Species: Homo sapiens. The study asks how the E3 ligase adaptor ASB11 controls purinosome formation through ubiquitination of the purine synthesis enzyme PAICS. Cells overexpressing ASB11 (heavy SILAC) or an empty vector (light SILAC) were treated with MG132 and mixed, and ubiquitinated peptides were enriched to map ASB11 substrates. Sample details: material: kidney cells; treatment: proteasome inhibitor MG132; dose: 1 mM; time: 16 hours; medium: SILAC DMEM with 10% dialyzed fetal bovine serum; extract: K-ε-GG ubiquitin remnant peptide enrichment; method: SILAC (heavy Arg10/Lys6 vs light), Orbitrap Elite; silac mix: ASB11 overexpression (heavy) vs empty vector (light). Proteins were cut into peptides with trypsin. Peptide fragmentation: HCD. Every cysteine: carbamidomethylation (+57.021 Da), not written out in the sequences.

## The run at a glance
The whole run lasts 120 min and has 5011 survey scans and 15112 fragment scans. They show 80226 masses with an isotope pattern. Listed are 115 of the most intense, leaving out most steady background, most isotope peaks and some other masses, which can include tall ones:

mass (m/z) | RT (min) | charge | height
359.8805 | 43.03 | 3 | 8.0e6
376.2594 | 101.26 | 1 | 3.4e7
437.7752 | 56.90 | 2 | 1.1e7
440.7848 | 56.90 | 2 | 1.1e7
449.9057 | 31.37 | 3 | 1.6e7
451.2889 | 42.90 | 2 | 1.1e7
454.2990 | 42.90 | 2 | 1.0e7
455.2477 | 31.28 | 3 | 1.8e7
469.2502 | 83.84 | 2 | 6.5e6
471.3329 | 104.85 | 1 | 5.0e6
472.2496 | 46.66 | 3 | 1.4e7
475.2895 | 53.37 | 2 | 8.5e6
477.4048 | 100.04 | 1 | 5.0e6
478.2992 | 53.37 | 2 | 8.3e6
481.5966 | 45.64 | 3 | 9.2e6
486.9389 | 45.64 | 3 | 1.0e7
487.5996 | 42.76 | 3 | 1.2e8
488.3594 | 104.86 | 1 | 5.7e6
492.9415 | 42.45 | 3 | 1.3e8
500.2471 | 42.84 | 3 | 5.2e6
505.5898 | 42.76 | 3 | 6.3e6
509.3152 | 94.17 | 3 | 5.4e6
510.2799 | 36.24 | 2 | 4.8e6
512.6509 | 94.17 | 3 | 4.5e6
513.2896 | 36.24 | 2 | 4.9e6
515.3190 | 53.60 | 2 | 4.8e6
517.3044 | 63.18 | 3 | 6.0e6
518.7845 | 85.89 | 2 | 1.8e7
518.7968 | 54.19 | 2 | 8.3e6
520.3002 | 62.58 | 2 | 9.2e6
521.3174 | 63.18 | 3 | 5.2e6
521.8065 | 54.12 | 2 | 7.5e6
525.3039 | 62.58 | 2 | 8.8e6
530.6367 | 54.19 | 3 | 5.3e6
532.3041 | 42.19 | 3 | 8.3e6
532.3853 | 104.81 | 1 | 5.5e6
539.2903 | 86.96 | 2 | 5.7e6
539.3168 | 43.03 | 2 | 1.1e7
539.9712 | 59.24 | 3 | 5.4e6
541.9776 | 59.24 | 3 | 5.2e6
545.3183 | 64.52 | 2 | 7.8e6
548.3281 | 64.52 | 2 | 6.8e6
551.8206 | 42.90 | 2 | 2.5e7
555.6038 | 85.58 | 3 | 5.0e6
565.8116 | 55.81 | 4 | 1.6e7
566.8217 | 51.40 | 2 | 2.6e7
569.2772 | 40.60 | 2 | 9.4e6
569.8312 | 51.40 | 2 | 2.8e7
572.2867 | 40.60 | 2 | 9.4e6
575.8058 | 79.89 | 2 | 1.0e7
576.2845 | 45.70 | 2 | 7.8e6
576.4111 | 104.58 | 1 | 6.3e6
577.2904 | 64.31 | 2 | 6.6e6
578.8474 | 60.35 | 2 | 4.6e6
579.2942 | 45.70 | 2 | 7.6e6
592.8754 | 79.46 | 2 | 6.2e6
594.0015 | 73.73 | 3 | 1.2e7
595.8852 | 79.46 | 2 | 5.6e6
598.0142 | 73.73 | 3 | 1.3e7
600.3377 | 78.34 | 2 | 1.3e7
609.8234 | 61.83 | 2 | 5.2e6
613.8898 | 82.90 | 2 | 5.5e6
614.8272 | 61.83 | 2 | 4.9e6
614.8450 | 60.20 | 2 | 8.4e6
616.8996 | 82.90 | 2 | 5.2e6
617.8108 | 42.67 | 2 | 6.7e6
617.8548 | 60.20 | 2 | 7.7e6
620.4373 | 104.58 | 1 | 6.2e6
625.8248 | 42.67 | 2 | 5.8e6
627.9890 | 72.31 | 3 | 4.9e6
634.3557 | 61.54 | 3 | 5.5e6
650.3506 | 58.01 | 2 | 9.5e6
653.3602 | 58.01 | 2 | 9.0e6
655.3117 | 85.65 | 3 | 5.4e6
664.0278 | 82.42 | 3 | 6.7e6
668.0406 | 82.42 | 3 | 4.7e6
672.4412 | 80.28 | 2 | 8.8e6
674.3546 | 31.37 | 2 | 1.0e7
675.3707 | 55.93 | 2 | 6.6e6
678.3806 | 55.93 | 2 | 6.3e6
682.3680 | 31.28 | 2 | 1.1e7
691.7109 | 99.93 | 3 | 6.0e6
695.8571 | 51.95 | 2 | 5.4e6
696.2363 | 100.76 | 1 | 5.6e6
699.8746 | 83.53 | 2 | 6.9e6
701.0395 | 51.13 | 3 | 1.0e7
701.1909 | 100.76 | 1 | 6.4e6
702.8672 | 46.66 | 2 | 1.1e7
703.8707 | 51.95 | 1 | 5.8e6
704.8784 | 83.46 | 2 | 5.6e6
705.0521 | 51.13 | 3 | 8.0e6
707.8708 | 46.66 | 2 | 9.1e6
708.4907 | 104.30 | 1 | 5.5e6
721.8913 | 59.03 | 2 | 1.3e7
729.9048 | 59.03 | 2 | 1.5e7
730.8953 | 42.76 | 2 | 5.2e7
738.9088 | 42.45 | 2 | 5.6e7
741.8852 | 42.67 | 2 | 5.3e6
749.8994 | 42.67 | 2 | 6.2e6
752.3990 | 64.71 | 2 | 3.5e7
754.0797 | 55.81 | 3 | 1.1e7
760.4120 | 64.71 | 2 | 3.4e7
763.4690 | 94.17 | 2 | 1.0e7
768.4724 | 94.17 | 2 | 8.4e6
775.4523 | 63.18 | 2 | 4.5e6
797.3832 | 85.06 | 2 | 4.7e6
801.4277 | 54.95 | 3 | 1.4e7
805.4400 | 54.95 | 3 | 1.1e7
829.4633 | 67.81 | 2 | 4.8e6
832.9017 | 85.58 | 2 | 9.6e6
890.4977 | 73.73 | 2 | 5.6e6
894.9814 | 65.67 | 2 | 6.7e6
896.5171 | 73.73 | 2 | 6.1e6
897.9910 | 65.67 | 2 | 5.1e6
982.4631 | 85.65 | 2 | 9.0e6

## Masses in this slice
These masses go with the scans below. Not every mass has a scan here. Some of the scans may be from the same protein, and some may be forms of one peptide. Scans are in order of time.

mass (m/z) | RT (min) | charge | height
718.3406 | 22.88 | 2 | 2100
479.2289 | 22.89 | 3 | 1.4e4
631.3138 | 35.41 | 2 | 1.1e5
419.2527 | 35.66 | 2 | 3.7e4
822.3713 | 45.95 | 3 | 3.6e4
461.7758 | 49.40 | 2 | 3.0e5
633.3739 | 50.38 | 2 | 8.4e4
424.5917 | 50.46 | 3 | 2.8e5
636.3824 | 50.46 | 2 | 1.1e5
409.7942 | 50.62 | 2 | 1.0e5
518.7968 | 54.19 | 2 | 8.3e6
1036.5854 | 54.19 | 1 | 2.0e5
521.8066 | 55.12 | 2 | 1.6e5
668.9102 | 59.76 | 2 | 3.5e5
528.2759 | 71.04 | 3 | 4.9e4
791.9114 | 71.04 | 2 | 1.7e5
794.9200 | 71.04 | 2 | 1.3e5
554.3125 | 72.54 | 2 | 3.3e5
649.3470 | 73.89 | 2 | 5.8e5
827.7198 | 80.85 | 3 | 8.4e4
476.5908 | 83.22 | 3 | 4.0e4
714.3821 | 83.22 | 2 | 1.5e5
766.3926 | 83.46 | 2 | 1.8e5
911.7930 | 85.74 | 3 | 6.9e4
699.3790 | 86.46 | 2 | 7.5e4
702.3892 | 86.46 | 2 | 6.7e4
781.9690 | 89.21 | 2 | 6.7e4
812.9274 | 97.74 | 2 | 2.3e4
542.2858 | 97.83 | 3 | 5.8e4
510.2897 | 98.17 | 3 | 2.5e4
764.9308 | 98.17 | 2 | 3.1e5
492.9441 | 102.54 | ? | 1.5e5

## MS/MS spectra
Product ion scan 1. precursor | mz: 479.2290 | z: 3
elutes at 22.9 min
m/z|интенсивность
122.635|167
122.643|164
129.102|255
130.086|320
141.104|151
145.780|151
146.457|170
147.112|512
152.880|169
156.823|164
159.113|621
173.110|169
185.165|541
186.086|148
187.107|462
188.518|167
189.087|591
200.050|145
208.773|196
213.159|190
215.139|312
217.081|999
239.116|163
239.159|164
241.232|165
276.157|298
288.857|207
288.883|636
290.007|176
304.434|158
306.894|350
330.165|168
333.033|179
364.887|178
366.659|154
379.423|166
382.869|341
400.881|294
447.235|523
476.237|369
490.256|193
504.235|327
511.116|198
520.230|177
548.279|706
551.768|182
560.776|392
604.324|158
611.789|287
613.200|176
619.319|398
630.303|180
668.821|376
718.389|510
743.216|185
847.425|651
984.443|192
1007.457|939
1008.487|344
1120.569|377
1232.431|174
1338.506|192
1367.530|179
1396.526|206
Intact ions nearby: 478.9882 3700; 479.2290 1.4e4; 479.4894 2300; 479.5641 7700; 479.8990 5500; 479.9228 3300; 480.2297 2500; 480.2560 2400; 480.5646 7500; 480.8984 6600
Leading candidate: VSELCEK[GG]AEEK (near certain, 99%)
Protein: MORF4 family-associated protein 1-like 1 (MRFAP1L1, Q96HT8)
Explained peaks:
1007.457 → y7
847.425 → y6
159.113 → a2
147.112 → y1
718.389 → y5
187.107 → b2
560.776 → y8 2+
1120.569 → y8
668.821 → y10 2+
476.237 → y4
504.235 → y7 2+
130.086 → y1-NH3
276.157 → y2
129.102 → y1-H2O
551.768 → y8-H2O 2+
330.165 → internal-SEL

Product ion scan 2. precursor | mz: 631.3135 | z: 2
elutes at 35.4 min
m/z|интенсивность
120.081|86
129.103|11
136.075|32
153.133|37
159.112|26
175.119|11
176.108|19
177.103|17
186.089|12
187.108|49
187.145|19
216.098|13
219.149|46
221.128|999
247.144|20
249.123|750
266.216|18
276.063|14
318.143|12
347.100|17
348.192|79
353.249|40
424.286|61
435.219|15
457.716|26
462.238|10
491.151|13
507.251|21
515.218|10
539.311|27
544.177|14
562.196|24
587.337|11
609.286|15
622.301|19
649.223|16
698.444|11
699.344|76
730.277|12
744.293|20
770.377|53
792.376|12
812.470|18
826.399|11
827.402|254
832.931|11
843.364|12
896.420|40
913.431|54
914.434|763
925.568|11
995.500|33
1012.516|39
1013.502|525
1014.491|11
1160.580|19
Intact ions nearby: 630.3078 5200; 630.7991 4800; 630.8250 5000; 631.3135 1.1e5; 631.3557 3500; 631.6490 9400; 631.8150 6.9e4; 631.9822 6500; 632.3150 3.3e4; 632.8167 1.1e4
Leading candidate: TFVSGACDASIK[Label:13C(6)] (near certain, 99%)
Protein: Guanine nucleotide-binding protein G(I)/G(S)/G(T) subunit beta-2 (GNB2, P62879)
Explained peaks:
221.128 → a2
914.434 → y9
249.123 → b2
1013.502 → y10
827.402 → y8
120.081 → F immonium
348.192 → b3
699.344 → y6
424.286 → y4
770.377 → y7
187.108 → internal-VS
219.149 → internal-FV-CO
353.249 → y3
896.420 → y9-H2O
153.133 → y1
995.500 → y10-H2O
539.311 → y5
159.112 → internal-VS-CO
457.716 → y9 2+
507.251 → y10 2+
247.144 → internal-FV
622.301 → prec-H2O 2+
1160.580 → y11
266.216 → y2
347.100 → internal-ACD
435.219 → b4
276.063 → internal-CD
216.098 → internal-SGA
1014.491 → y10 M+1

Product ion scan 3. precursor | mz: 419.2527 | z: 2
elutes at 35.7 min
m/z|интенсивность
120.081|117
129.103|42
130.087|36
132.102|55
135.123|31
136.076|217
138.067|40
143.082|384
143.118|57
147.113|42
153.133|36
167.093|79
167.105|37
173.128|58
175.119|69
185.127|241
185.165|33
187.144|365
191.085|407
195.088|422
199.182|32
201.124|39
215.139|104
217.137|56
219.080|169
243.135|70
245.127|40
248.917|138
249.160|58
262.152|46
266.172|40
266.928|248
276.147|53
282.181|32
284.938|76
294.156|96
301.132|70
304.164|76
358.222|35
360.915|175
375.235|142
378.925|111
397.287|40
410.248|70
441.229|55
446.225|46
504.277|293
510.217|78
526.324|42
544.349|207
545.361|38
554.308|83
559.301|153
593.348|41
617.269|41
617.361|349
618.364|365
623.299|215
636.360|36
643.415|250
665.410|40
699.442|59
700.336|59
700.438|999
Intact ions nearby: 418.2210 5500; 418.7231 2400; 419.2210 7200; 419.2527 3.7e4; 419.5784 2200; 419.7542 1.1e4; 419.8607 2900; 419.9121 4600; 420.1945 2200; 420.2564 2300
Leading candidate: HGVFLVR[Label:13C(6)15N(4)] (near certain, 99%)
Protein: SH2B adapter protein 1 (SH2B1, Q9NRF2) (or a close relative)
Explained peaks:
700.438 → y6
195.088 → b2
643.415 → y5
185.127 → y1
544.349 → y4
120.081 → F immonium
294.156 → b3
554.308 → b5
167.093 → a2
304.164 → internal-GVF
410.248 → prec-H2O 2+
441.229 → b4
276.147 → b3-H2O
545.361 → y4 M+1

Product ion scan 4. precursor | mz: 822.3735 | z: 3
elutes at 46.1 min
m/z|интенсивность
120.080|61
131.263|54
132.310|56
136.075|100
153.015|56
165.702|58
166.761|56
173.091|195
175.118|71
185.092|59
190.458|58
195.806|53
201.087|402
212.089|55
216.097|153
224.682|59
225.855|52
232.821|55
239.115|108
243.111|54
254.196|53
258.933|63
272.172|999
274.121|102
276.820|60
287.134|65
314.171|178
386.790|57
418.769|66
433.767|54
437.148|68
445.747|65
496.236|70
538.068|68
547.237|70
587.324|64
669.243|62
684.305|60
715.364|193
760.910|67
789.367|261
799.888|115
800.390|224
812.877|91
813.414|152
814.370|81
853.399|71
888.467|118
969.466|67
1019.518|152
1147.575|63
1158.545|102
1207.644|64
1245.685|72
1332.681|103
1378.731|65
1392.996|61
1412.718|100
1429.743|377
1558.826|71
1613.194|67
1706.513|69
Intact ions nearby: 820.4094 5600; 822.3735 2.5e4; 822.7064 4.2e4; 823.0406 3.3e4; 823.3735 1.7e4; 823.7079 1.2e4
Leading candidate: AEITNACFEPANQMVK[GG]CDPR (near certain, 99%)
Protein: Tubulin alpha-1B chain (TUBA1B, P68363) (or a close relative)
Explained peaks:
272.172 → y2
201.087 → b2
789.367 → y5
173.091 → a2
715.364 → y11 2+
314.171 → b3
216.097 → internal-TN
1019.518 → y7
888.467 → y6
274.121 → y4 2+
175.118 → y1
853.399 → y13 2+
547.237 → y4
437.148 → internal-CFE
287.134 → internal-TNA
1147.575 → y8
120.080 → F immonium
185.092 → y3-H2O 2+
243.111 → internal-NQ

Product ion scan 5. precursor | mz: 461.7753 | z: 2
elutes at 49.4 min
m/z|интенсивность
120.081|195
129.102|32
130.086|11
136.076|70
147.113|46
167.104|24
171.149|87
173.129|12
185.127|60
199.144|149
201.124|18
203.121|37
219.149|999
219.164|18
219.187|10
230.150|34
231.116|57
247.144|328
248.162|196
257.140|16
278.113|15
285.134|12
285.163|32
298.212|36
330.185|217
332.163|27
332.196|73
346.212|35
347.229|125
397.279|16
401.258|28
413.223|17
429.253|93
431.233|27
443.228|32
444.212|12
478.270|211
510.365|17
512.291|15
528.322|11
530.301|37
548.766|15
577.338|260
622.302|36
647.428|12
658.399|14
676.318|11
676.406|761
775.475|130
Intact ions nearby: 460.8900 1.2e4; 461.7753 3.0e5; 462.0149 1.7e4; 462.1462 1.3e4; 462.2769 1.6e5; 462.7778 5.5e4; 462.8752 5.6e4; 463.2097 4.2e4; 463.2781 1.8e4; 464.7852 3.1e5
Leading candidate: FVVVMVTK (near certain, 99%)
Protein: UV excision repair protein RAD23 homolog B (RAD23B, P54727) (or a close relative)
Explained peaks:
219.149 → a2
676.406 → y6
247.144 → b2
577.338 → y5
330.185 → internal-VVM
478.270 → y4
248.162 → y2
120.081 → F immonium
199.144 → internal-VV
775.475 → y7
347.229 → y3
429.253 → internal-VVVM
171.149 → internal-VV-CO
231.116 → internal-VM
147.113 → y1
203.121 → internal-VM-CO
298.212 → internal-VVV
346.212 → b3
230.150 → y2-H2O
129.102 → y1-H2O
332.163 → internal-MVT
431.233 → internal-VMVT
201.124 → internal-VT
658.399 → y6-H2O
173.129 → internal-VT-CO
130.086 → y1-NH3

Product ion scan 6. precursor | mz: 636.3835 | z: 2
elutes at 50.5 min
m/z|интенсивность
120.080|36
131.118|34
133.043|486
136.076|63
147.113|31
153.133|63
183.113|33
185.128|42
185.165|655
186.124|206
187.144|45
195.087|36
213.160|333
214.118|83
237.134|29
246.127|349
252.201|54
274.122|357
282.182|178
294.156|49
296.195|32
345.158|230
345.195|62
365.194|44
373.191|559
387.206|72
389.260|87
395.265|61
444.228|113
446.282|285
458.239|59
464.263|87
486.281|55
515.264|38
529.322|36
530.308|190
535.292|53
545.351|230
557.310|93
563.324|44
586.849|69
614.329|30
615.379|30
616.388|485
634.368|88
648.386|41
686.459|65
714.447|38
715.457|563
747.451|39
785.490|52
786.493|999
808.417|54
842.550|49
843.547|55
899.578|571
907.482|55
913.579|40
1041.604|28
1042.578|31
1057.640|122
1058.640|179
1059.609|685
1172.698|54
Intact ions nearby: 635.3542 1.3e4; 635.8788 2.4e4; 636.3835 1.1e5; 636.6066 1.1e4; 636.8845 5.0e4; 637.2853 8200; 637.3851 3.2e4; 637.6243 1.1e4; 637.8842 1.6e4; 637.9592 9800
Leading candidate: VLCLAVAVGHVK[Label:13C(6)] (near certain, 99%)
Protein: Large ribosomal subunit protein uL1 (RPL10A, P62906)
Explained peaks:
786.493 → y8
1059.609 → y10
185.165 → a2
899.578 → y9
715.457 → y7
373.191 → b3
133.043 → C(cam) immonium
616.388 → y6
274.122 → internal-LC
246.127 → internal-LC-CO
213.160 → b2
446.282 → y4
345.158 → internal-CLA
545.351 → y5
530.308 → y10 2+
444.228 → internal-CLAV
557.310 → b5
389.260 → y3
387.206 → internal-LCL
586.849 → y11 2+
153.133 → y1
345.195 → a3
458.239 → internal-LCLA
252.201 → y2
1172.698 → y11
294.156 → internal-VGH
365.194 → internal-AVGH
185.128 → internal-LA
529.322 → a5
195.087 → internal-GH
1042.578 → y10-NH3
237.134 → internal-HV

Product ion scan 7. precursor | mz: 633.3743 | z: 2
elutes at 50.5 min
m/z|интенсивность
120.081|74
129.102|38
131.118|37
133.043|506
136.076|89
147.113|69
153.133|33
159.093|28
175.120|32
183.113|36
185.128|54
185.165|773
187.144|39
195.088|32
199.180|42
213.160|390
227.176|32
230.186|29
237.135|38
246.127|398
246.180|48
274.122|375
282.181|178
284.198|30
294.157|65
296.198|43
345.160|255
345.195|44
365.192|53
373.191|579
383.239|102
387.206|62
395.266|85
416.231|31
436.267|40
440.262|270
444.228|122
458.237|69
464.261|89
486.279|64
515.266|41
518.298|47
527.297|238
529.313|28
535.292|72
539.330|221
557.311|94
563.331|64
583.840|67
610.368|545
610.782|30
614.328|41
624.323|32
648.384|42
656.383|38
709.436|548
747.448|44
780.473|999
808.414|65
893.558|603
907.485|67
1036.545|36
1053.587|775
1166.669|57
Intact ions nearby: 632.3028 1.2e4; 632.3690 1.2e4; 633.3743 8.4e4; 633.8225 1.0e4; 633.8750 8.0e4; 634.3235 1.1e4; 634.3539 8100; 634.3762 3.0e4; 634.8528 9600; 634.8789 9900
Compared with scan 6, the neutral mass is about 6.02 Da lighter. Recurring here: that scan's b2, b3 and b5. Moved by the same mass: scan 6's y1 to 147.113, y2 to 246.180, y3 to 383.239, y4 to 440.262, y5 to 539.330.
Leading candidate: VLCLAVAVGHVK (near certain, 99%)
Protein: Large ribosomal subunit protein uL1 (RPL10A, P62906)
Explained peaks:
780.473 → y8
1053.587 → y10
185.165 → a2
893.558 → y9
373.191 → b3
709.436 → y7
610.368 → y6
133.043 → C(cam) immonium
246.127 → internal-LC-CO
213.160 → b2
274.122 → internal-LC
440.262 → y4
345.160 → internal-CLA
527.297 → y10 2+
539.330 → y5
444.228 → internal-CLAV
383.239 → y3
557.311 → b5
458.237 → internal-LCLA
147.113 → y1
583.840 → y11 2+
294.157 → internal-VGH
486.279 → b4
387.206 → internal-LCL
1166.669 → y11
185.128 → internal-LA
365.192 → internal-AVGH
246.180 → y2
345.195 → a3
129.102 → y1-H2O
656.383 → b6
237.135 → internal-HV
195.088 → internal-GH
284.198 → internal-LAV
529.313 → a5

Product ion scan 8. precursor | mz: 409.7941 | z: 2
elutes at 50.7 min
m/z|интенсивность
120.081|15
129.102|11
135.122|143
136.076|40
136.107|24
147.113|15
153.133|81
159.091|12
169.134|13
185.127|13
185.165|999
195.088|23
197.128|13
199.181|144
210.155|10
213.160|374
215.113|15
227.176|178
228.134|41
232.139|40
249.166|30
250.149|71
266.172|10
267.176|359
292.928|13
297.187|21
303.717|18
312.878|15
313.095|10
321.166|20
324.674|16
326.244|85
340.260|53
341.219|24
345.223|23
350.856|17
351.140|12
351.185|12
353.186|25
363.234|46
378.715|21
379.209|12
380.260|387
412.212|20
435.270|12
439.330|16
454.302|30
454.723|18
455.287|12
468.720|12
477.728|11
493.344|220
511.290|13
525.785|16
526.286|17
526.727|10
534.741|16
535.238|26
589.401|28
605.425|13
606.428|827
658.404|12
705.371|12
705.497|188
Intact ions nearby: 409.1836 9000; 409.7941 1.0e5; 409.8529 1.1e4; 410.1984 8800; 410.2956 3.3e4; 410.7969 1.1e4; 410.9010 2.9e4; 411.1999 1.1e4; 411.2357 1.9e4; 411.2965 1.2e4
Leading candidate: LVLILNK[Label:13C(6)] (toss-up, 50%); else LVILLNK[Label:13C(6)] (toss-up, 50%)
The I/L forms fit the peaks equally well.
Protein: Hemicentin-1 (HMCN1, Q96RW7) (or a close relative)
Explained peaks under the best match:
185.165 → a2
606.428 → y5
380.260 → y3
213.160 → b2
267.176 → y2
493.344 → y4
705.497 → y6
227.176 → internal-LI
199.181 → internal-LI-CO
135.122 → y1-H2O
326.244 → b3
153.133 → y1
250.149 → y2-NH3
340.260 → internal-LIL
363.234 → y3-NH3
228.134 → internal-LN
454.302 → internal-LILN
249.166 → y2-H2O
589.401 → y5-NH3
341.219 → internal-ILN
136.107 → y1-NH3
303.717 → y5 2+
439.330 → b4

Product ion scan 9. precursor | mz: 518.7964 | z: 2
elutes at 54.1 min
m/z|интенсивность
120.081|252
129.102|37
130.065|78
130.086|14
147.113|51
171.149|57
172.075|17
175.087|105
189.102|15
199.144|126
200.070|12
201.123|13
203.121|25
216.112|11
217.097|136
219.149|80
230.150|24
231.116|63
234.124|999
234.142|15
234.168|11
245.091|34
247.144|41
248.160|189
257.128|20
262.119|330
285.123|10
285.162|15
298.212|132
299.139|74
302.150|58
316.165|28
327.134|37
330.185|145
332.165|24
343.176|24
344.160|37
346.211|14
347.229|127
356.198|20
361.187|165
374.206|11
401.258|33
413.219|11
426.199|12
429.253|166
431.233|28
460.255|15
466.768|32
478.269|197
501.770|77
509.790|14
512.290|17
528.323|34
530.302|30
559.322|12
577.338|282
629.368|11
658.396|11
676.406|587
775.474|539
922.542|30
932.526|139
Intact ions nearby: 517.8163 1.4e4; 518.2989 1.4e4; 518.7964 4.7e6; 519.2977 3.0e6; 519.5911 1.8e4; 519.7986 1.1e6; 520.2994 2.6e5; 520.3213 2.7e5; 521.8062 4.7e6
Against scan 5, the neutral mass is about 114.04 Da heavier. Shared peaks include scan 5's y1, y2, y3, y4, y5, y6 and y7. Moved by the same mass: that scan's b2 to 361.187 (b3 here), b3 to 460.255 (b4 here).
Leading candidate: NFVVVMVTK (near certain, 99%)
Protein: UV excision repair protein RAD23 homolog B (RAD23B, P54727) (or a close relative)
Explained peaks:
234.124 → a2
676.406 → y6
775.474 → y7
262.119 → b2
577.338 → y5
120.081 → F immonium
478.269 → y4
248.160 → y2
429.253 → internal-VVVM
361.187 → b3
330.185 → internal-VVM
298.212 → internal-VVV
347.229 → y3
199.144 → internal-VV
219.149 → internal-FV-CO
231.116 → internal-VM
171.149 → internal-VV-CO
147.113 → y1
247.144 → internal-FV
344.160 → b3-NH3
129.102 → y1-H2O
245.091 → b2-NH3
922.542 → y8
431.233 → internal-VMVT
203.121 → internal-VM-CO
230.150 → y2-H2O
343.176 → b3-H2O
332.165 → internal-MVT
460.255 → b4
509.790 → prec-H2O 2+
130.086 → y1-NH3
346.211 → internal-FVV
201.123 → internal-VT
559.322 → b5
658.396 → y6-H2O

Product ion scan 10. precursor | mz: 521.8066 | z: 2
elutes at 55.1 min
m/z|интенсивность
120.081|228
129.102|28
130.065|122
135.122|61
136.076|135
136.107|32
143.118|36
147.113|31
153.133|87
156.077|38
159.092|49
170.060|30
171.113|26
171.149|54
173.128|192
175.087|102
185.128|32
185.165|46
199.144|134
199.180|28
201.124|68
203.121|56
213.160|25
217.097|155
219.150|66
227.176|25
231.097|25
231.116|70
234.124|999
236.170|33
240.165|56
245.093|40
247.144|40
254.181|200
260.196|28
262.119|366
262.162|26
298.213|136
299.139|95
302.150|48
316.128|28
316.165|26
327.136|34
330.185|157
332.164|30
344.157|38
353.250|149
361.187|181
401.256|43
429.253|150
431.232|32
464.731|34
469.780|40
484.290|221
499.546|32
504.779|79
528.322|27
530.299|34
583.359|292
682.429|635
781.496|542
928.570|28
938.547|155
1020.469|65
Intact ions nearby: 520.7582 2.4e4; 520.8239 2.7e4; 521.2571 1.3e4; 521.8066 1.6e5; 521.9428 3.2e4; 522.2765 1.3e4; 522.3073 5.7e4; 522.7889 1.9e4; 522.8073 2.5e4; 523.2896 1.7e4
Against scan 9, the neutral mass is about 6.02 Da heavier. Shared peaks include that scan's b2 and b3. Shifted by that mass: scan 9's y1 to 153.133, y2 to 254.181, y3 to 353.250, y4 to 484.290, y5 to 583.359.
Leading candidate: NFVVVMVTK[Label:13C(6)] (near certain, 99%)
Protein: UV excision repair protein RAD23 homolog B (RAD23B, P54727) (or a close relative)
Explained peaks:
234.124 → a2
682.429 → y6
781.496 → y7
262.119 → b2
583.359 → y5
120.081 → F immonium
484.290 → y4
254.181 → y2
173.128 → internal-VT-CO
361.187 → b3
330.185 → internal-VVM
429.253 → internal-VVVM
353.250 → y3
298.213 → internal-VVV
199.144 → internal-VV
153.133 → y1
231.116 → internal-VM
201.124 → internal-VT
219.150 → internal-FV-CO
135.122 → y1-H2O
203.121 → internal-VM-CO
171.149 → internal-VV-CO
247.144 → internal-FV
245.093 → b2-NH3
344.157 → b3-NH3
236.170 → y2-H2O
431.232 → internal-VMVT
136.107 → y1-NH3
332.164 → internal-MVT
928.570 → y8

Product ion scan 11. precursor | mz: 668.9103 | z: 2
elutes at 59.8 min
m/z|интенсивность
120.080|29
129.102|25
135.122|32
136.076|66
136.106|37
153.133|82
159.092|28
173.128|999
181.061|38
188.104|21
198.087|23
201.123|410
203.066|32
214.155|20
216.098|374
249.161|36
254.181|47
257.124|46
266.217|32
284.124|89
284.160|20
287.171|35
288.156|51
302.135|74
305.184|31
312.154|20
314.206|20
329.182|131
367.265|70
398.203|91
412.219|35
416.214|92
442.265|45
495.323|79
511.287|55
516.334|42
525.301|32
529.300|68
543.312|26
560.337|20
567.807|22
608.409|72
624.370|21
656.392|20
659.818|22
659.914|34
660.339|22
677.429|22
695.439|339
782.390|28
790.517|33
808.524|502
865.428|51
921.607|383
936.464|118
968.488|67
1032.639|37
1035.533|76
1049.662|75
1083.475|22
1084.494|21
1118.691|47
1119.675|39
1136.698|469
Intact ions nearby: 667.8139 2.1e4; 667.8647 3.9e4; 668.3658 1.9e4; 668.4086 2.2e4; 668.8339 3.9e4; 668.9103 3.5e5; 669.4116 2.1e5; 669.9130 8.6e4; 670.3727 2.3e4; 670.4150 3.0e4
Leading candidate: TVSQIISLQTLK[Label:13C(6)] (near certain, 99%)
Protein: Ribosomal L1 domain-containing protein 1 (RSL1D1, O76021)
Explained peaks:
173.128 → a2
808.524 → y7
1136.698 → y10
201.123 → b2
921.607 → y8
216.098 → internal-SQ
695.439 → y6
329.182 → internal-SQI
416.214 → b4
398.203 → b4-H2O
153.133 → y1
495.323 → y4
1049.662 → y9
608.409 → y5
367.265 → y3
529.300 → b5
511.287 → b5-H2O
288.156 → b3
1118.691 → y10-H2O
442.265 → internal-SQII
516.334 → y9-H2O 2+
1119.675 → y10-NH3
136.106 → y1-NH3
1032.639 → y9-NH3
790.517 → y7-H2O
266.217 → y2
135.122 → y1-H2O
198.087 → internal-SQ-H2O
677.429 → y6-H2O
624.370 → b6-H2O
188.104 → internal-SQ-CO
314.206 → internal-IIS
560.337 → y10-NH3 2+

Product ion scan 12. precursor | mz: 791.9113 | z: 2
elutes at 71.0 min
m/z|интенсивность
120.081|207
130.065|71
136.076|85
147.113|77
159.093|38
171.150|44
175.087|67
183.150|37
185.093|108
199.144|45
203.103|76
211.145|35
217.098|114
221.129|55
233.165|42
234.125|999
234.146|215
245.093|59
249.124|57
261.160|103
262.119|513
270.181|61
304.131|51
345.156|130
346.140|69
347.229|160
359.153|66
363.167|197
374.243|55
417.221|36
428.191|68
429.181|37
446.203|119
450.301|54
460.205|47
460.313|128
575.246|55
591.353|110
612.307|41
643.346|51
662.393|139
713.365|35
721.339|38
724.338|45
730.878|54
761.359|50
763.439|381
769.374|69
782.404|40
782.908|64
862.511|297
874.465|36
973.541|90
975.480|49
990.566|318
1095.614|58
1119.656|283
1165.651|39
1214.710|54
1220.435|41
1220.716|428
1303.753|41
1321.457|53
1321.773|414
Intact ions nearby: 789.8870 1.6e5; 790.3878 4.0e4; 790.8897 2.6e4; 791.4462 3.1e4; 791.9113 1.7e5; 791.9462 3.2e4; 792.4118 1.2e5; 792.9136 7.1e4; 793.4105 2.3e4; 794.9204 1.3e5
Leading candidate: NFTTEQVTAMLLSK (near certain, 99%)
Protein: Heat shock 70 kDa protein 4 (HSPA4, P34932)
Explained peaks:
234.125 → a2
262.119 → b2
763.439 → y7
990.566 → y9
862.511 → y8
234.146 → y2
120.081 → F immonium
363.167 → b3
347.229 → y3
662.393 → y6
345.156 → b3-H2O
460.313 → y4
446.203 → b4-H2O
591.353 → y5
185.093 → internal-TT-H2O
973.541 → y9-NH3
147.113 → y1
203.103 → internal-TT
346.140 → b3-NH3
359.153 → internal-TEQ
782.908 → prec-H2O 2+
245.093 → b2-NH3
249.124 → internal-FT
221.129 → internal-FT-CO
575.246 → b5-H2O
304.131 → internal-TAM
460.205 → internal-TTEQ
417.221 → internal-TAML

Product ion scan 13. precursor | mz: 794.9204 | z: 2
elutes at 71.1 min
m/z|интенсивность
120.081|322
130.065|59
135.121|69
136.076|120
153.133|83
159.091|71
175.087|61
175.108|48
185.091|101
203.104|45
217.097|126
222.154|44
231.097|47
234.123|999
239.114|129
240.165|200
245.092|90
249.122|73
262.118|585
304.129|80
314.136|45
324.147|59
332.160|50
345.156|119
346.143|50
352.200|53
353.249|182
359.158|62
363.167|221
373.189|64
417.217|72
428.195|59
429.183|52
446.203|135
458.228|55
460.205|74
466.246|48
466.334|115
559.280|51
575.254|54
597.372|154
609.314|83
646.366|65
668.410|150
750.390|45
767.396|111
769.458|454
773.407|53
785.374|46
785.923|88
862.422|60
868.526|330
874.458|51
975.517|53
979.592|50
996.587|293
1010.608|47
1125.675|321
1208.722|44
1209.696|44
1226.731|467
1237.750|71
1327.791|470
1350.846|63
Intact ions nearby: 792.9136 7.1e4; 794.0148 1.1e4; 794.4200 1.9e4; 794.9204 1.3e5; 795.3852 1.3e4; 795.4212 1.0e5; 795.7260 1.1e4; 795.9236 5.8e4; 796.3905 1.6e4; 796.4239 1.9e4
Compared with scan 12, this peptide measures about 6.02 Da heavier. Shared peaks include scan 12's b2 and b3. Moved by the same mass: that scan's y1 to 153.133, y2 to 240.165, y3 to 353.249, y4 to 466.334, y5 to 597.372.
Leading candidate: NFTTEQVTAMLLSK[Label:13C(6)] (near certain, 99%)
Protein: Heat shock 70 kDa protein 4 (HSPA4, P34932)
Explained peaks:
234.123 → a2
262.118 → b2
769.458 → y7
868.526 → y8
120.081 → F immonium
996.587 → y9
363.167 → b3
240.165 → y2
353.249 → y3
597.372 → y5
668.410 → y6
446.203 → b4-H2O
345.156 → b3-H2O
466.334 → y4
185.091 → internal-TT-H2O
245.092 → b2-NH3
785.923 → prec-H2O 2+
153.133 → y1
304.129 → internal-TAM
460.205 → internal-TTEQ
249.122 → internal-FT
417.217 → internal-TAML
135.121 → y1-H2O
359.158 → internal-TEQ
458.228 → internal-TEQV
346.143 → b3-NH3
175.108 → internal-TT-CO
231.097 → internal-TE
203.104 → internal-TT
222.154 → y2-H2O

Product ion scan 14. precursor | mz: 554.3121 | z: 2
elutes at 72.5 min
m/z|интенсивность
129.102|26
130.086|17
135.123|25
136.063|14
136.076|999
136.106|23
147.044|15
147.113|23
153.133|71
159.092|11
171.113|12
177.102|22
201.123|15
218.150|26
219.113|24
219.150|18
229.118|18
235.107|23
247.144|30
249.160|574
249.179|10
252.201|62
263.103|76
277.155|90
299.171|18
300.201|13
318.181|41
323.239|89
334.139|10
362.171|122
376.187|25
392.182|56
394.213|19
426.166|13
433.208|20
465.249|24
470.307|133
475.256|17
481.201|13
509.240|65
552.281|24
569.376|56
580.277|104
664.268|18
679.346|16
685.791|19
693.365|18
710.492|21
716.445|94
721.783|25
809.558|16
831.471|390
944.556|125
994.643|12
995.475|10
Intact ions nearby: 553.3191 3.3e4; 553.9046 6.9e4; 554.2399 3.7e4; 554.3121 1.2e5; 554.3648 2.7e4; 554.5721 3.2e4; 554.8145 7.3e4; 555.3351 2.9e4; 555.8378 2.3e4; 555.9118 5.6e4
Leading candidate: YLDFVFAVK[Label:13C(6)] (near certain, 99%)
Protein: Lysosome-associated membrane glycoprotein 2 (LAMP2, P13473)
Explained peaks:
136.076 → Y immonium
249.160 → a2
831.471 → y7
470.307 → y4
944.556 → y8
362.171 → internal-DFV
716.445 → y6
277.155 → b2
323.239 → y3
263.103 → internal-DF
153.133 → y1
509.240 → internal-DFVF
252.201 → y2
569.376 → y5
392.182 → b3
318.181 → internal-VFA
247.144 → internal-FV
376.187 → internal-LDF
135.123 → y1-H2O
465.249 → internal-FVFA
219.113 → internal-FA
235.107 → internal-DF-CO
136.106 → y1-NH3
394.213 → internal-FVF
219.150 → internal-FV-CO
229.118 → internal-LD
475.256 → internal-LDFV
201.123 → internal-LD-CO
171.113 → internal-AV

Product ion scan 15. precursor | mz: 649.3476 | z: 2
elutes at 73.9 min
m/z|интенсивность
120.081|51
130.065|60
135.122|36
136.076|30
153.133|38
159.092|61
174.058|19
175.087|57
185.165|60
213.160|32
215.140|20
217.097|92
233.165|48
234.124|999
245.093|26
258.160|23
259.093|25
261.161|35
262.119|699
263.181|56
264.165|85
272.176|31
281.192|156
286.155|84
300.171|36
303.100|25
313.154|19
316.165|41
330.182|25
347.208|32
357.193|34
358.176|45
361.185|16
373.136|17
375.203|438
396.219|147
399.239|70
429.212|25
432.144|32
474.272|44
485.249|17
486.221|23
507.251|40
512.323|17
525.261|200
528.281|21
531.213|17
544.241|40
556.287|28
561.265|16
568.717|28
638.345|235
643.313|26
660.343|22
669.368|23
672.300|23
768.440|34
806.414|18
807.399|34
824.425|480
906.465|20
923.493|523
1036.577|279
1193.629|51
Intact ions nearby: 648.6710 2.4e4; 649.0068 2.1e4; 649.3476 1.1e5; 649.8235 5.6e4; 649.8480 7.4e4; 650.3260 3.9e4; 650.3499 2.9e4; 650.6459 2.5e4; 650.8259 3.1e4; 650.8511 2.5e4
Leading candidate: NFIVWLEDQK[Label:13C(6)] (near certain, 99%)
Protein: RNA transcription, translation and transport factor protein (RTRAF, Q9Y224)
Explained peaks:
234.124 → a2
262.119 → b2
923.493 → y7
824.425 → y6
375.203 → b3
1036.577 → y8
638.345 → y5
525.261 → y4
281.192 → y2
396.219 → y3
264.165 → y2-NH3
286.155 → internal-VW
399.239 → internal-IVW
159.092 → W immonium
185.165 → internal-IV-CO
263.181 → y2-H2O
120.081 → F immonium
233.165 → internal-FI-CO
358.176 → b3-NH3
474.272 → b4
544.241 → internal-WLED
507.251 → y4-H2O
153.133 → y1
135.122 → y1-H2O
300.171 → internal-WL
261.161 → internal-FI
357.193 → b3-H2O
807.399 → y6-NH3
347.208 → a3
213.160 → internal-IV
272.176 → internal-WL-CO
245.093 → b2-NH3
429.212 → internal-WLE
486.221 → internal-LEDQ
258.160 → internal-VW-CO
528.281 → internal-VWLE
906.465 → y7-NH3
806.414 → y6-H2O
512.323 → internal-IVWL
373.136 → internal-EDQ

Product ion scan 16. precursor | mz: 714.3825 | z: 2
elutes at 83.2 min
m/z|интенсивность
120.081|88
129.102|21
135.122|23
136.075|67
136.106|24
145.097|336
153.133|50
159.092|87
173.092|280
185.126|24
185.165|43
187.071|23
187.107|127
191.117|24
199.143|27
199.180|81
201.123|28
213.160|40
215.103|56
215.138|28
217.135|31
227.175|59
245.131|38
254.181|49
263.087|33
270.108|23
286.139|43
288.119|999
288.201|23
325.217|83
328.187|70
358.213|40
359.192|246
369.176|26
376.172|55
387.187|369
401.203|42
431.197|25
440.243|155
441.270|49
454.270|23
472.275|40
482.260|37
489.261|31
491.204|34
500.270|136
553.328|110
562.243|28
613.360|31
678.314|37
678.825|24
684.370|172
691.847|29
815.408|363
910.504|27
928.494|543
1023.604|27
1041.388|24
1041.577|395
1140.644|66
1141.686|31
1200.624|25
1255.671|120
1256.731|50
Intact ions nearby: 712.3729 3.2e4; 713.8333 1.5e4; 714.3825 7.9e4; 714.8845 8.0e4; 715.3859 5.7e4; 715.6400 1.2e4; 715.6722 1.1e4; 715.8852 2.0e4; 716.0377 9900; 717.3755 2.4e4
Leading candidate: TADVIIMMLDATK[Label:13C(6)] (near certain, 99%)
Protein: Developmentally-regulated GTP-binding protein 2 (DRG2, P55039)
Explained peaks:
288.119 → b3
928.494 → y8
1041.577 → y9
387.187 → b4
815.408 → y7
145.097 → a2
173.092 → b2
359.192 → a4
684.370 → y6
440.243 → y4
500.270 → b5
187.107 → internal-DV-CO
1255.671 → y11
553.328 → y5
325.217 → y3
199.180 → internal-II-CO
328.187 → internal-DVI
1140.644 → y10
227.175 → internal-II
215.103 → internal-DV
376.172 → internal-IMM
153.133 → y1
441.270 → internal-DVII
254.181 → y2
286.139 → internal-ADV
185.165 → internal-VI-CO
401.203 → internal-LDAT
358.213 → internal-IIM
213.160 → internal-VI
472.275 → a5
245.131 → internal-IM
482.260 → b5-H2O
491.204 → internal-MMLD
263.087 → internal-MM
613.360 → b6
217.135 → internal-IM-CO
489.261 → internal-IIMM
369.176 → b4-H2O
431.197 → internal-MLDA
136.106 → y1-NH3
187.071 → internal-AD
270.108 → b3-H2O
135.122 → y1-H2O

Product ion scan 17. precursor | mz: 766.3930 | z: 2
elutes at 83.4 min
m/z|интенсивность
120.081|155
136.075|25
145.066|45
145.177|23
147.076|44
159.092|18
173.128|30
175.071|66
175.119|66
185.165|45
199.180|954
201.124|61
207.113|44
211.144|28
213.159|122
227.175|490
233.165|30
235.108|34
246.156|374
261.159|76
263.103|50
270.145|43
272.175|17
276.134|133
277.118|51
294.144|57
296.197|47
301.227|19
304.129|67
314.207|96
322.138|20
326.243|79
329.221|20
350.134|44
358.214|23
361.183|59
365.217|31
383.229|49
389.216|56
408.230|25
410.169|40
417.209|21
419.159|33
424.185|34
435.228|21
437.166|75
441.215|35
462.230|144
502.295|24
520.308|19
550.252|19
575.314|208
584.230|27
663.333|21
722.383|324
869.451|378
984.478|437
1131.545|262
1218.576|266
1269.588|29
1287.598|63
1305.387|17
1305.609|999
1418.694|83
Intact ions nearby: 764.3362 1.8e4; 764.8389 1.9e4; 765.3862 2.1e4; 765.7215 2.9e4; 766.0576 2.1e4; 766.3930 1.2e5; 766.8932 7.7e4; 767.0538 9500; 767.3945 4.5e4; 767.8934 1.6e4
Leading candidate: LLSSFDFFLTDAR (near certain, 99%)
Protein: Ribosomal L1 domain-containing protein 1 (RSL1D1, O76021)
Explained peaks:
1305.609 → y11
199.180 → a2
227.175 → b2
984.478 → y8
869.451 → y7
246.156 → y2
722.383 → y6
1218.576 → y10
1131.545 → y9
575.314 → y5
120.081 → F immonium
462.230 → y4
314.207 → b3
1418.694 → y12
261.159 → internal-FL
437.166 → internal-SSFD
304.129 → internal-SSF-H2O
175.119 → y1
175.071 → internal-SS
1287.598 → y11-H2O
201.124 → internal-LS
361.183 → y3
263.103 → internal-FD
383.229 → b4-H2O
296.197 → b3-H2O
350.134 → internal-SFD
207.113 → internal-SF-CO
147.076 → internal-SS-CO
410.169 → internal-FDF
235.108 → internal-SF
233.165 → internal-FL-CO
173.128 → internal-LS-CO
408.230 → internal-FFL
663.333 → b6
435.228 → y7 2+
322.138 → internal-SSF

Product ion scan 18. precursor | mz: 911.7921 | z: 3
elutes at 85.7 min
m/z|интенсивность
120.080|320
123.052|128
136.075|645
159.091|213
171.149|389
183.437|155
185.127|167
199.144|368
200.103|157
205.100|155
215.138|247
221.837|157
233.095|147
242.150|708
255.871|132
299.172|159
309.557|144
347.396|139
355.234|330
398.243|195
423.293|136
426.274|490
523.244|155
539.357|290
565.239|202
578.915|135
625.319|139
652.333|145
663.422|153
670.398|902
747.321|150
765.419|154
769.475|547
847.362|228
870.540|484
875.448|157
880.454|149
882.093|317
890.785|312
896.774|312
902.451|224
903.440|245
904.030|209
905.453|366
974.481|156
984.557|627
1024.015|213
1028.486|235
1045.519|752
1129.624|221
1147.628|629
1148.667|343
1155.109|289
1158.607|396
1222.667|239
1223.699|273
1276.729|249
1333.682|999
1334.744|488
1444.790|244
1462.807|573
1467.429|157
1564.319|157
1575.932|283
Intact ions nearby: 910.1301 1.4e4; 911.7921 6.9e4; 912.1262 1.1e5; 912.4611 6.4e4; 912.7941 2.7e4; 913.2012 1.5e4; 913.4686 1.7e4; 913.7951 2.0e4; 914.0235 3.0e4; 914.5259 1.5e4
Leading candidate: VVAQSTNSEEIIEGEYNTVMLAIGR[Label:13C(6)15N(4)] (near certain, 99%)
Protein: Thioredoxin reductase 1, cytoplasmic (TXNRD1, Q16881)
Explained peaks:
1333.682 → y12
670.398 → y6
242.150 → y2
136.075 → Y immonium
1147.628 → y10
984.557 → y9
769.475 → y7
426.274 → y4
171.149 → a2
199.144 → b2
355.234 → y3
539.357 → y5
1129.624 → y10-H2O
398.243 → b4
185.127 → y1
299.172 → internal-VAQ
200.103 → internal-AQ

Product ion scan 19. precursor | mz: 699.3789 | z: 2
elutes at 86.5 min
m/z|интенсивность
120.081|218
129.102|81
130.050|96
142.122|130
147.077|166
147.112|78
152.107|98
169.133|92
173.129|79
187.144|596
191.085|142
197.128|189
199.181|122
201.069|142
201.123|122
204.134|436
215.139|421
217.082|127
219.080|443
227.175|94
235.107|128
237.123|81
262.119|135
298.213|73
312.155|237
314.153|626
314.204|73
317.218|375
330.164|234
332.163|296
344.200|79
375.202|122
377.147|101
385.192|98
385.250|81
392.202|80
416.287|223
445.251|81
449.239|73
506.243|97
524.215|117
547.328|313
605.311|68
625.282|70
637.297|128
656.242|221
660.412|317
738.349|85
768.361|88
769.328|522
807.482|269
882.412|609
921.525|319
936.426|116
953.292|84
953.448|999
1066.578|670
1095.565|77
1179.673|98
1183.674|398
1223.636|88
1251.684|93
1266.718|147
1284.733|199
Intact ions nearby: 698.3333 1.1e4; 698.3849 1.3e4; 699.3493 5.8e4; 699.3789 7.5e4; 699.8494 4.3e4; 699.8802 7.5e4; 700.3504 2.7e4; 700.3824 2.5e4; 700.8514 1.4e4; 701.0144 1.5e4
Leading candidate: LTDFNFLMVLGK (near certain, 99%)
Protein: Protein kinase C alpha type (PRKCA, P17252) (or a close relative)
Explained peaks:
187.144 → a2
204.134 → y2
215.139 → b2
317.218 → y3
921.525 → y8
660.412 → y6
547.328 → y5
807.482 → y7
312.155 → b3-H2O
330.164 → b3
416.287 → y4
120.081 → F immonium
197.128 → b2-H2O
375.202 → internal-NFL
524.215 → internal-DFNF
377.147 → internal-DFN
506.243 → internal-NFLM
738.349 → b6
129.102 → y1-H2O
392.202 → internal-FLM
344.200 → internal-LMV
147.112 → y1

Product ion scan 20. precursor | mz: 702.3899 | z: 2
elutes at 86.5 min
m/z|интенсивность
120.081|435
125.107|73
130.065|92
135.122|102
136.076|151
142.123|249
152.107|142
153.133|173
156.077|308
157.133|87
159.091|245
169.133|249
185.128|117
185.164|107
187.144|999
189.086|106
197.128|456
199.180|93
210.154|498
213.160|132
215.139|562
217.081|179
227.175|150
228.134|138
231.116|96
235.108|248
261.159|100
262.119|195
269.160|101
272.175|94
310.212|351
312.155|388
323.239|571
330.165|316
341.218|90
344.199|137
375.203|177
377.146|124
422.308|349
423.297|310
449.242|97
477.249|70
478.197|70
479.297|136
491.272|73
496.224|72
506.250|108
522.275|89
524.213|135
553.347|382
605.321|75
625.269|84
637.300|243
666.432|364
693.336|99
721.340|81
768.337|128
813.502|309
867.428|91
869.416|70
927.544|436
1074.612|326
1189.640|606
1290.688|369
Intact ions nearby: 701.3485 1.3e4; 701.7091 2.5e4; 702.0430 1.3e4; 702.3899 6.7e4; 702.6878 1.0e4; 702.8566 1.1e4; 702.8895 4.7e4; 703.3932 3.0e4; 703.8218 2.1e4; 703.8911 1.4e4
Against scan 19, this peptide measures about 6.02 Da heavier. Recurring here: that scan's b2 and b3. Shifted by that mass: that scan's y1 to 153.133, y2 to 210.154, y3 to 323.239, y4 to 422.308, y5 to 553.347.
Leading candidate: LTDFNFLMVLGK[Label:13C(6)] (near certain, 99%)
Protein: Protein kinase C alpha type (PRKCA, P17252) (or a close relative)
Explained peaks:
187.144 → a2
1189.640 → y10
323.239 → y3
215.139 → b2
210.154 → y2
197.128 → b2-H2O
927.544 → y8
120.081 → F immonium
312.155 → b3-H2O
553.347 → y5
1290.688 → y11
666.432 → y6
422.308 → y4
1074.612 → y9
330.165 → b3
813.502 → y7
262.119 → internal-FN
217.081 → internal-TD
375.203 → internal-NFL
153.133 → y1
344.199 → internal-LMV
524.213 → internal-DFNF
213.160 → internal-VL
377.146 → internal-DFN
506.250 → internal-NFLM
185.164 → internal-VL-CO
189.086 → internal-TD-CO
135.122 → y1-H2O
261.159 → internal-FL
231.116 → internal-MV
522.275 → internal-FNFL
491.272 → internal-FLMV
478.197 → internal-TDFN

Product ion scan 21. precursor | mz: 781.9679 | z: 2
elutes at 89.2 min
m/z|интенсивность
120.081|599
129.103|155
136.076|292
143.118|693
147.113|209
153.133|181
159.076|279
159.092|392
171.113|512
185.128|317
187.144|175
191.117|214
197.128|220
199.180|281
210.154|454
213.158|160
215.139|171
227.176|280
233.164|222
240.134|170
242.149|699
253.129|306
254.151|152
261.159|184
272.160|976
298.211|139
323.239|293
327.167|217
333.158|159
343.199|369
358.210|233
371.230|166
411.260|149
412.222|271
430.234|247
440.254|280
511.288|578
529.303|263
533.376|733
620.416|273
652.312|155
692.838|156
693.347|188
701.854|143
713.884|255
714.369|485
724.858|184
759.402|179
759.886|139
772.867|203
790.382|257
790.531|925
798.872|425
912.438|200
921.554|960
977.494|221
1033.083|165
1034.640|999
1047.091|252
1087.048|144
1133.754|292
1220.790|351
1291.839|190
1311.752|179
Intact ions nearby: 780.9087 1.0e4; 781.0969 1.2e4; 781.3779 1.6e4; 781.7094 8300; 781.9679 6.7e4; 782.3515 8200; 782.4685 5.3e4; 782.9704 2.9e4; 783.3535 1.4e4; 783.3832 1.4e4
Leading candidate: SALASVIMGLSPILGK[Label:13C(6)] (near certain, 99%)
Protein: Serine/threonine-protein phosphatase 2A 65 kDa regulatory subunit A alpha isoform (PPP2R1A, P30153)
Explained peaks:
1034.640 → y10
272.160 → b3
921.554 → y9
533.376 → y5
511.288 → b6-H2O
210.154 → y2
343.199 → b4
323.239 → y3
159.076 → b2
620.416 → y6
412.222 → b5-H2O
529.303 → b6
430.234 → b5
153.133 → y1
371.230 → internal-LASV
254.151 → b3-H2O
411.260 → internal-LSPI

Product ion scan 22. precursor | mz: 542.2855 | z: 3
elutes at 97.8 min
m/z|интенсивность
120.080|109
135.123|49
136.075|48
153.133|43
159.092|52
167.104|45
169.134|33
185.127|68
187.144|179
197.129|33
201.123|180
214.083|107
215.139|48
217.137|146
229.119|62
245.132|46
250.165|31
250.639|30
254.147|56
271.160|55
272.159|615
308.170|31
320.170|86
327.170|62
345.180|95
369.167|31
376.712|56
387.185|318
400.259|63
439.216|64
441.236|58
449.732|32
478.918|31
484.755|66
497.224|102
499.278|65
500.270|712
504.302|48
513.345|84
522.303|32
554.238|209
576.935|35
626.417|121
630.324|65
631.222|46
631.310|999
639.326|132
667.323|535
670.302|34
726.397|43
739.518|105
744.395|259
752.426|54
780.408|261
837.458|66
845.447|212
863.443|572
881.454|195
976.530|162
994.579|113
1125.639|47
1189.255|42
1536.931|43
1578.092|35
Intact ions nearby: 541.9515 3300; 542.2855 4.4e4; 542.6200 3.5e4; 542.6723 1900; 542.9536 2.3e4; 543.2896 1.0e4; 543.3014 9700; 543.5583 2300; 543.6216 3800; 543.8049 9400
Leading candidate: DLMHGLITLMLDSR[Label:13C(6)15N(4)] (near certain, 99%)
Protein: Cytoskeleton-associated protein 5 (CKAP5, Q14008)
Explained peaks:
631.310 → y5
500.270 → y4
272.159 → y2
863.443 → b8-H2O
667.323 → b6
387.185 → y3
780.408 → b7
744.395 → y6
845.447 → y7
554.238 → b5
881.454 → b8
201.123 → a2
187.144 → internal-IT-CO
976.530 → b9-H2O
217.137 → internal-LM-CO
639.326 → a6
185.127 → y1
439.216 → internal-LMHG
229.119 → b2
441.236 → b8 2+
254.147 → y2-H2O
215.139 → internal-IT
245.132 → internal-LM
197.129 → internal-IT-H2O
308.170 → internal-HGL
250.639 → y4 2+

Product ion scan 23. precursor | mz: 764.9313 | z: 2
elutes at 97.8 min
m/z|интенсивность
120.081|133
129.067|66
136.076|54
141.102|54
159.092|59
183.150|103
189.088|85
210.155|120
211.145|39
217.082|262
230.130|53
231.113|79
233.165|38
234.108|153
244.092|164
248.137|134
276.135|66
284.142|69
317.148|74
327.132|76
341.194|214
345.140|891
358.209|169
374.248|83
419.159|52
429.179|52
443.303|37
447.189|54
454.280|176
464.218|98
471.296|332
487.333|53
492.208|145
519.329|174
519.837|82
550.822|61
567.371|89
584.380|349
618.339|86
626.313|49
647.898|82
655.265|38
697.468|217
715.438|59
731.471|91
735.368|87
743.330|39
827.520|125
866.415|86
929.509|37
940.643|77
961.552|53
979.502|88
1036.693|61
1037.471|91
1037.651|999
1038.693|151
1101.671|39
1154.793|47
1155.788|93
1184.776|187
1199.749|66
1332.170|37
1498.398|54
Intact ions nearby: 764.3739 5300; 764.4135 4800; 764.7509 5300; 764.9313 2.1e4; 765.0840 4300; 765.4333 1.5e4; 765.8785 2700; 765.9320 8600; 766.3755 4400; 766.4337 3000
Leading candidate: TDQFPLFLIIMGK[Label:13C(6)] (near certain, 99%)
Protein: FAS-associated factor 1 (FAF1, Q9UNN5)
Explained peaks:
1037.651 → y9
345.140 → b3
584.380 → internal-PLFLI
471.296 → internal-PLFL
217.082 → b2
697.468 → internal-PLFLII
341.194 → y3
454.280 → y4
519.329 → y9 2+
358.209 → internal-FPL
244.092 → internal-DQ
492.208 → b4
248.137 → internal-QF-CO
120.081 → F immonium
827.520 → y7
210.155 → y2
183.150 → internal-PL-CO
464.218 → a4
567.371 → y5
189.088 → a2
374.248 → internal-LFL
519.837 → y9 2+ M+1
327.132 → b3-H2O
317.148 → a3
276.135 → internal-QF
487.333 → internal-LFLI
211.145 → internal-PL

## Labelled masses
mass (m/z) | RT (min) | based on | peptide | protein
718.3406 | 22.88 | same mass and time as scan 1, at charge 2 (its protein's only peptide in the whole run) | VSELCEK[GG]AEEK | MRFAP1L1 (rests on one peptide)
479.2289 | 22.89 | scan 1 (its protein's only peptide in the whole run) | VSELCEK[GG]AEEK | MRFAP1L1 (rests on one peptide)
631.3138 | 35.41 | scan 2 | TFVSGACDASIK[Label:13C(6)] | GNB2
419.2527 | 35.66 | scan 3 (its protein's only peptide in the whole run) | HGVFLVR[Label:13C(6)15N(4)] | SH2B1 (or a close relative) (rests on one peptide)
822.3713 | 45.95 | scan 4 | AEITNACFEPANQMVK[GG]CDPR | TUBA1B (or a close relative)
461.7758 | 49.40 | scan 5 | FVVVMVTK | RAD23B (or a close relative)
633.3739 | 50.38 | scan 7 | VLCLAVAVGHVK | RPL10A
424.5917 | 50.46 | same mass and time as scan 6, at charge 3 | VLCLAVAVGHVK[Label:13C(6)] | RPL10A
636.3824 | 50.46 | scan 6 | VLCLAVAVGHVK[Label:13C(6)] | RPL10A
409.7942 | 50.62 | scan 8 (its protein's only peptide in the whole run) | LVLILNK[Label:13C(6)] (I or L uncertain) | HMCN1 (or a close relative) (rests on one peptide)
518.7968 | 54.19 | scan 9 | NFVVVMVTK | RAD23B (or a close relative)
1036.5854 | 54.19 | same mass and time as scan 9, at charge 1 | NFVVVMVTK | RAD23B (or a close relative)
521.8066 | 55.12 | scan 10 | NFVVVMVTK[Label:13C(6)] | RAD23B (or a close relative)
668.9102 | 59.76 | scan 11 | TVSQIISLQTLK[Label:13C(6)] | RSL1D1
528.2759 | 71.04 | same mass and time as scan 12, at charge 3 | NFTTEQVTAMLLSK | HSPA4
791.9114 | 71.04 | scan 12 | NFTTEQVTAMLLSK | HSPA4
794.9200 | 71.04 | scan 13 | NFTTEQVTAMLLSK[Label:13C(6)] | HSPA4
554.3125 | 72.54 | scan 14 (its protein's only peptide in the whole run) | YLDFVFAVK[Label:13C(6)] | LAMP2 (rests on one peptide)
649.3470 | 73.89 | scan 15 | NFIVWLEDQK[Label:13C(6)] | RTRAF
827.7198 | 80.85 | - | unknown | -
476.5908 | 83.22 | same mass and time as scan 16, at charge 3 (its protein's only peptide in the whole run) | TADVIIMMLDATK[Label:13C(6)] | DRG2 (rests on one peptide)
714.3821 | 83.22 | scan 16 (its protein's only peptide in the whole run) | TADVIIMMLDATK[Label:13C(6)] | DRG2 (rests on one peptide)
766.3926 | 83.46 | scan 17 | LLSSFDFFLTDAR | RSL1D1
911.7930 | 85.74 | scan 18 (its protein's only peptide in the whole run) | VVAQSTNSEEIIEGEYNTVMLAIGR[Label:13C(6)15N(4)] | TXNRD1 (rests on one peptide)
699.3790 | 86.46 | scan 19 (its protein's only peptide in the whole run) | LTDFNFLMVLGK | PRKCA (or a close relative) (rests on one peptide)
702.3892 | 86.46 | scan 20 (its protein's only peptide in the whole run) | LTDFNFLMVLGK[Label:13C(6)] | PRKCA (or a close relative) (rests on one peptide)
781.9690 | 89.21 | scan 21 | SALASVIMGLSPILGK[Label:13C(6)] | PPP2R1A
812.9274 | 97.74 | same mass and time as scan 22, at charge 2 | DLMHGLITLMLDSR[Label:13C(6)15N(4)] | CKAP5
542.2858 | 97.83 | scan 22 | DLMHGLITLMLDSR[Label:13C(6)15N(4)] | CKAP5
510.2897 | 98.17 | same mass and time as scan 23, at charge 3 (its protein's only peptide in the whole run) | TDQFPLFLIIMGK[Label:13C(6)] | FAF1 (rests on one peptide)
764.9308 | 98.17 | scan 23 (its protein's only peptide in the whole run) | TDQFPLFLIIMGK[Label:13C(6)] | FAF1 (rests on one peptide)
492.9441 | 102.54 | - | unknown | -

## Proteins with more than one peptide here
- Scans 5, 9 and 10: 2 peptides of UV excision repair protein RAD23 homolog B (RAD23B, P54727). These scans cover residues 68-76 of its 409 residues. Each could also come from a close relative.
- Scans 11 and 17: 2 peptides of Ribosomal L1 domain-containing protein 1 (RSL1D1, O76021). These scans cover residues 125-136 and 148-160 of its 490 residues.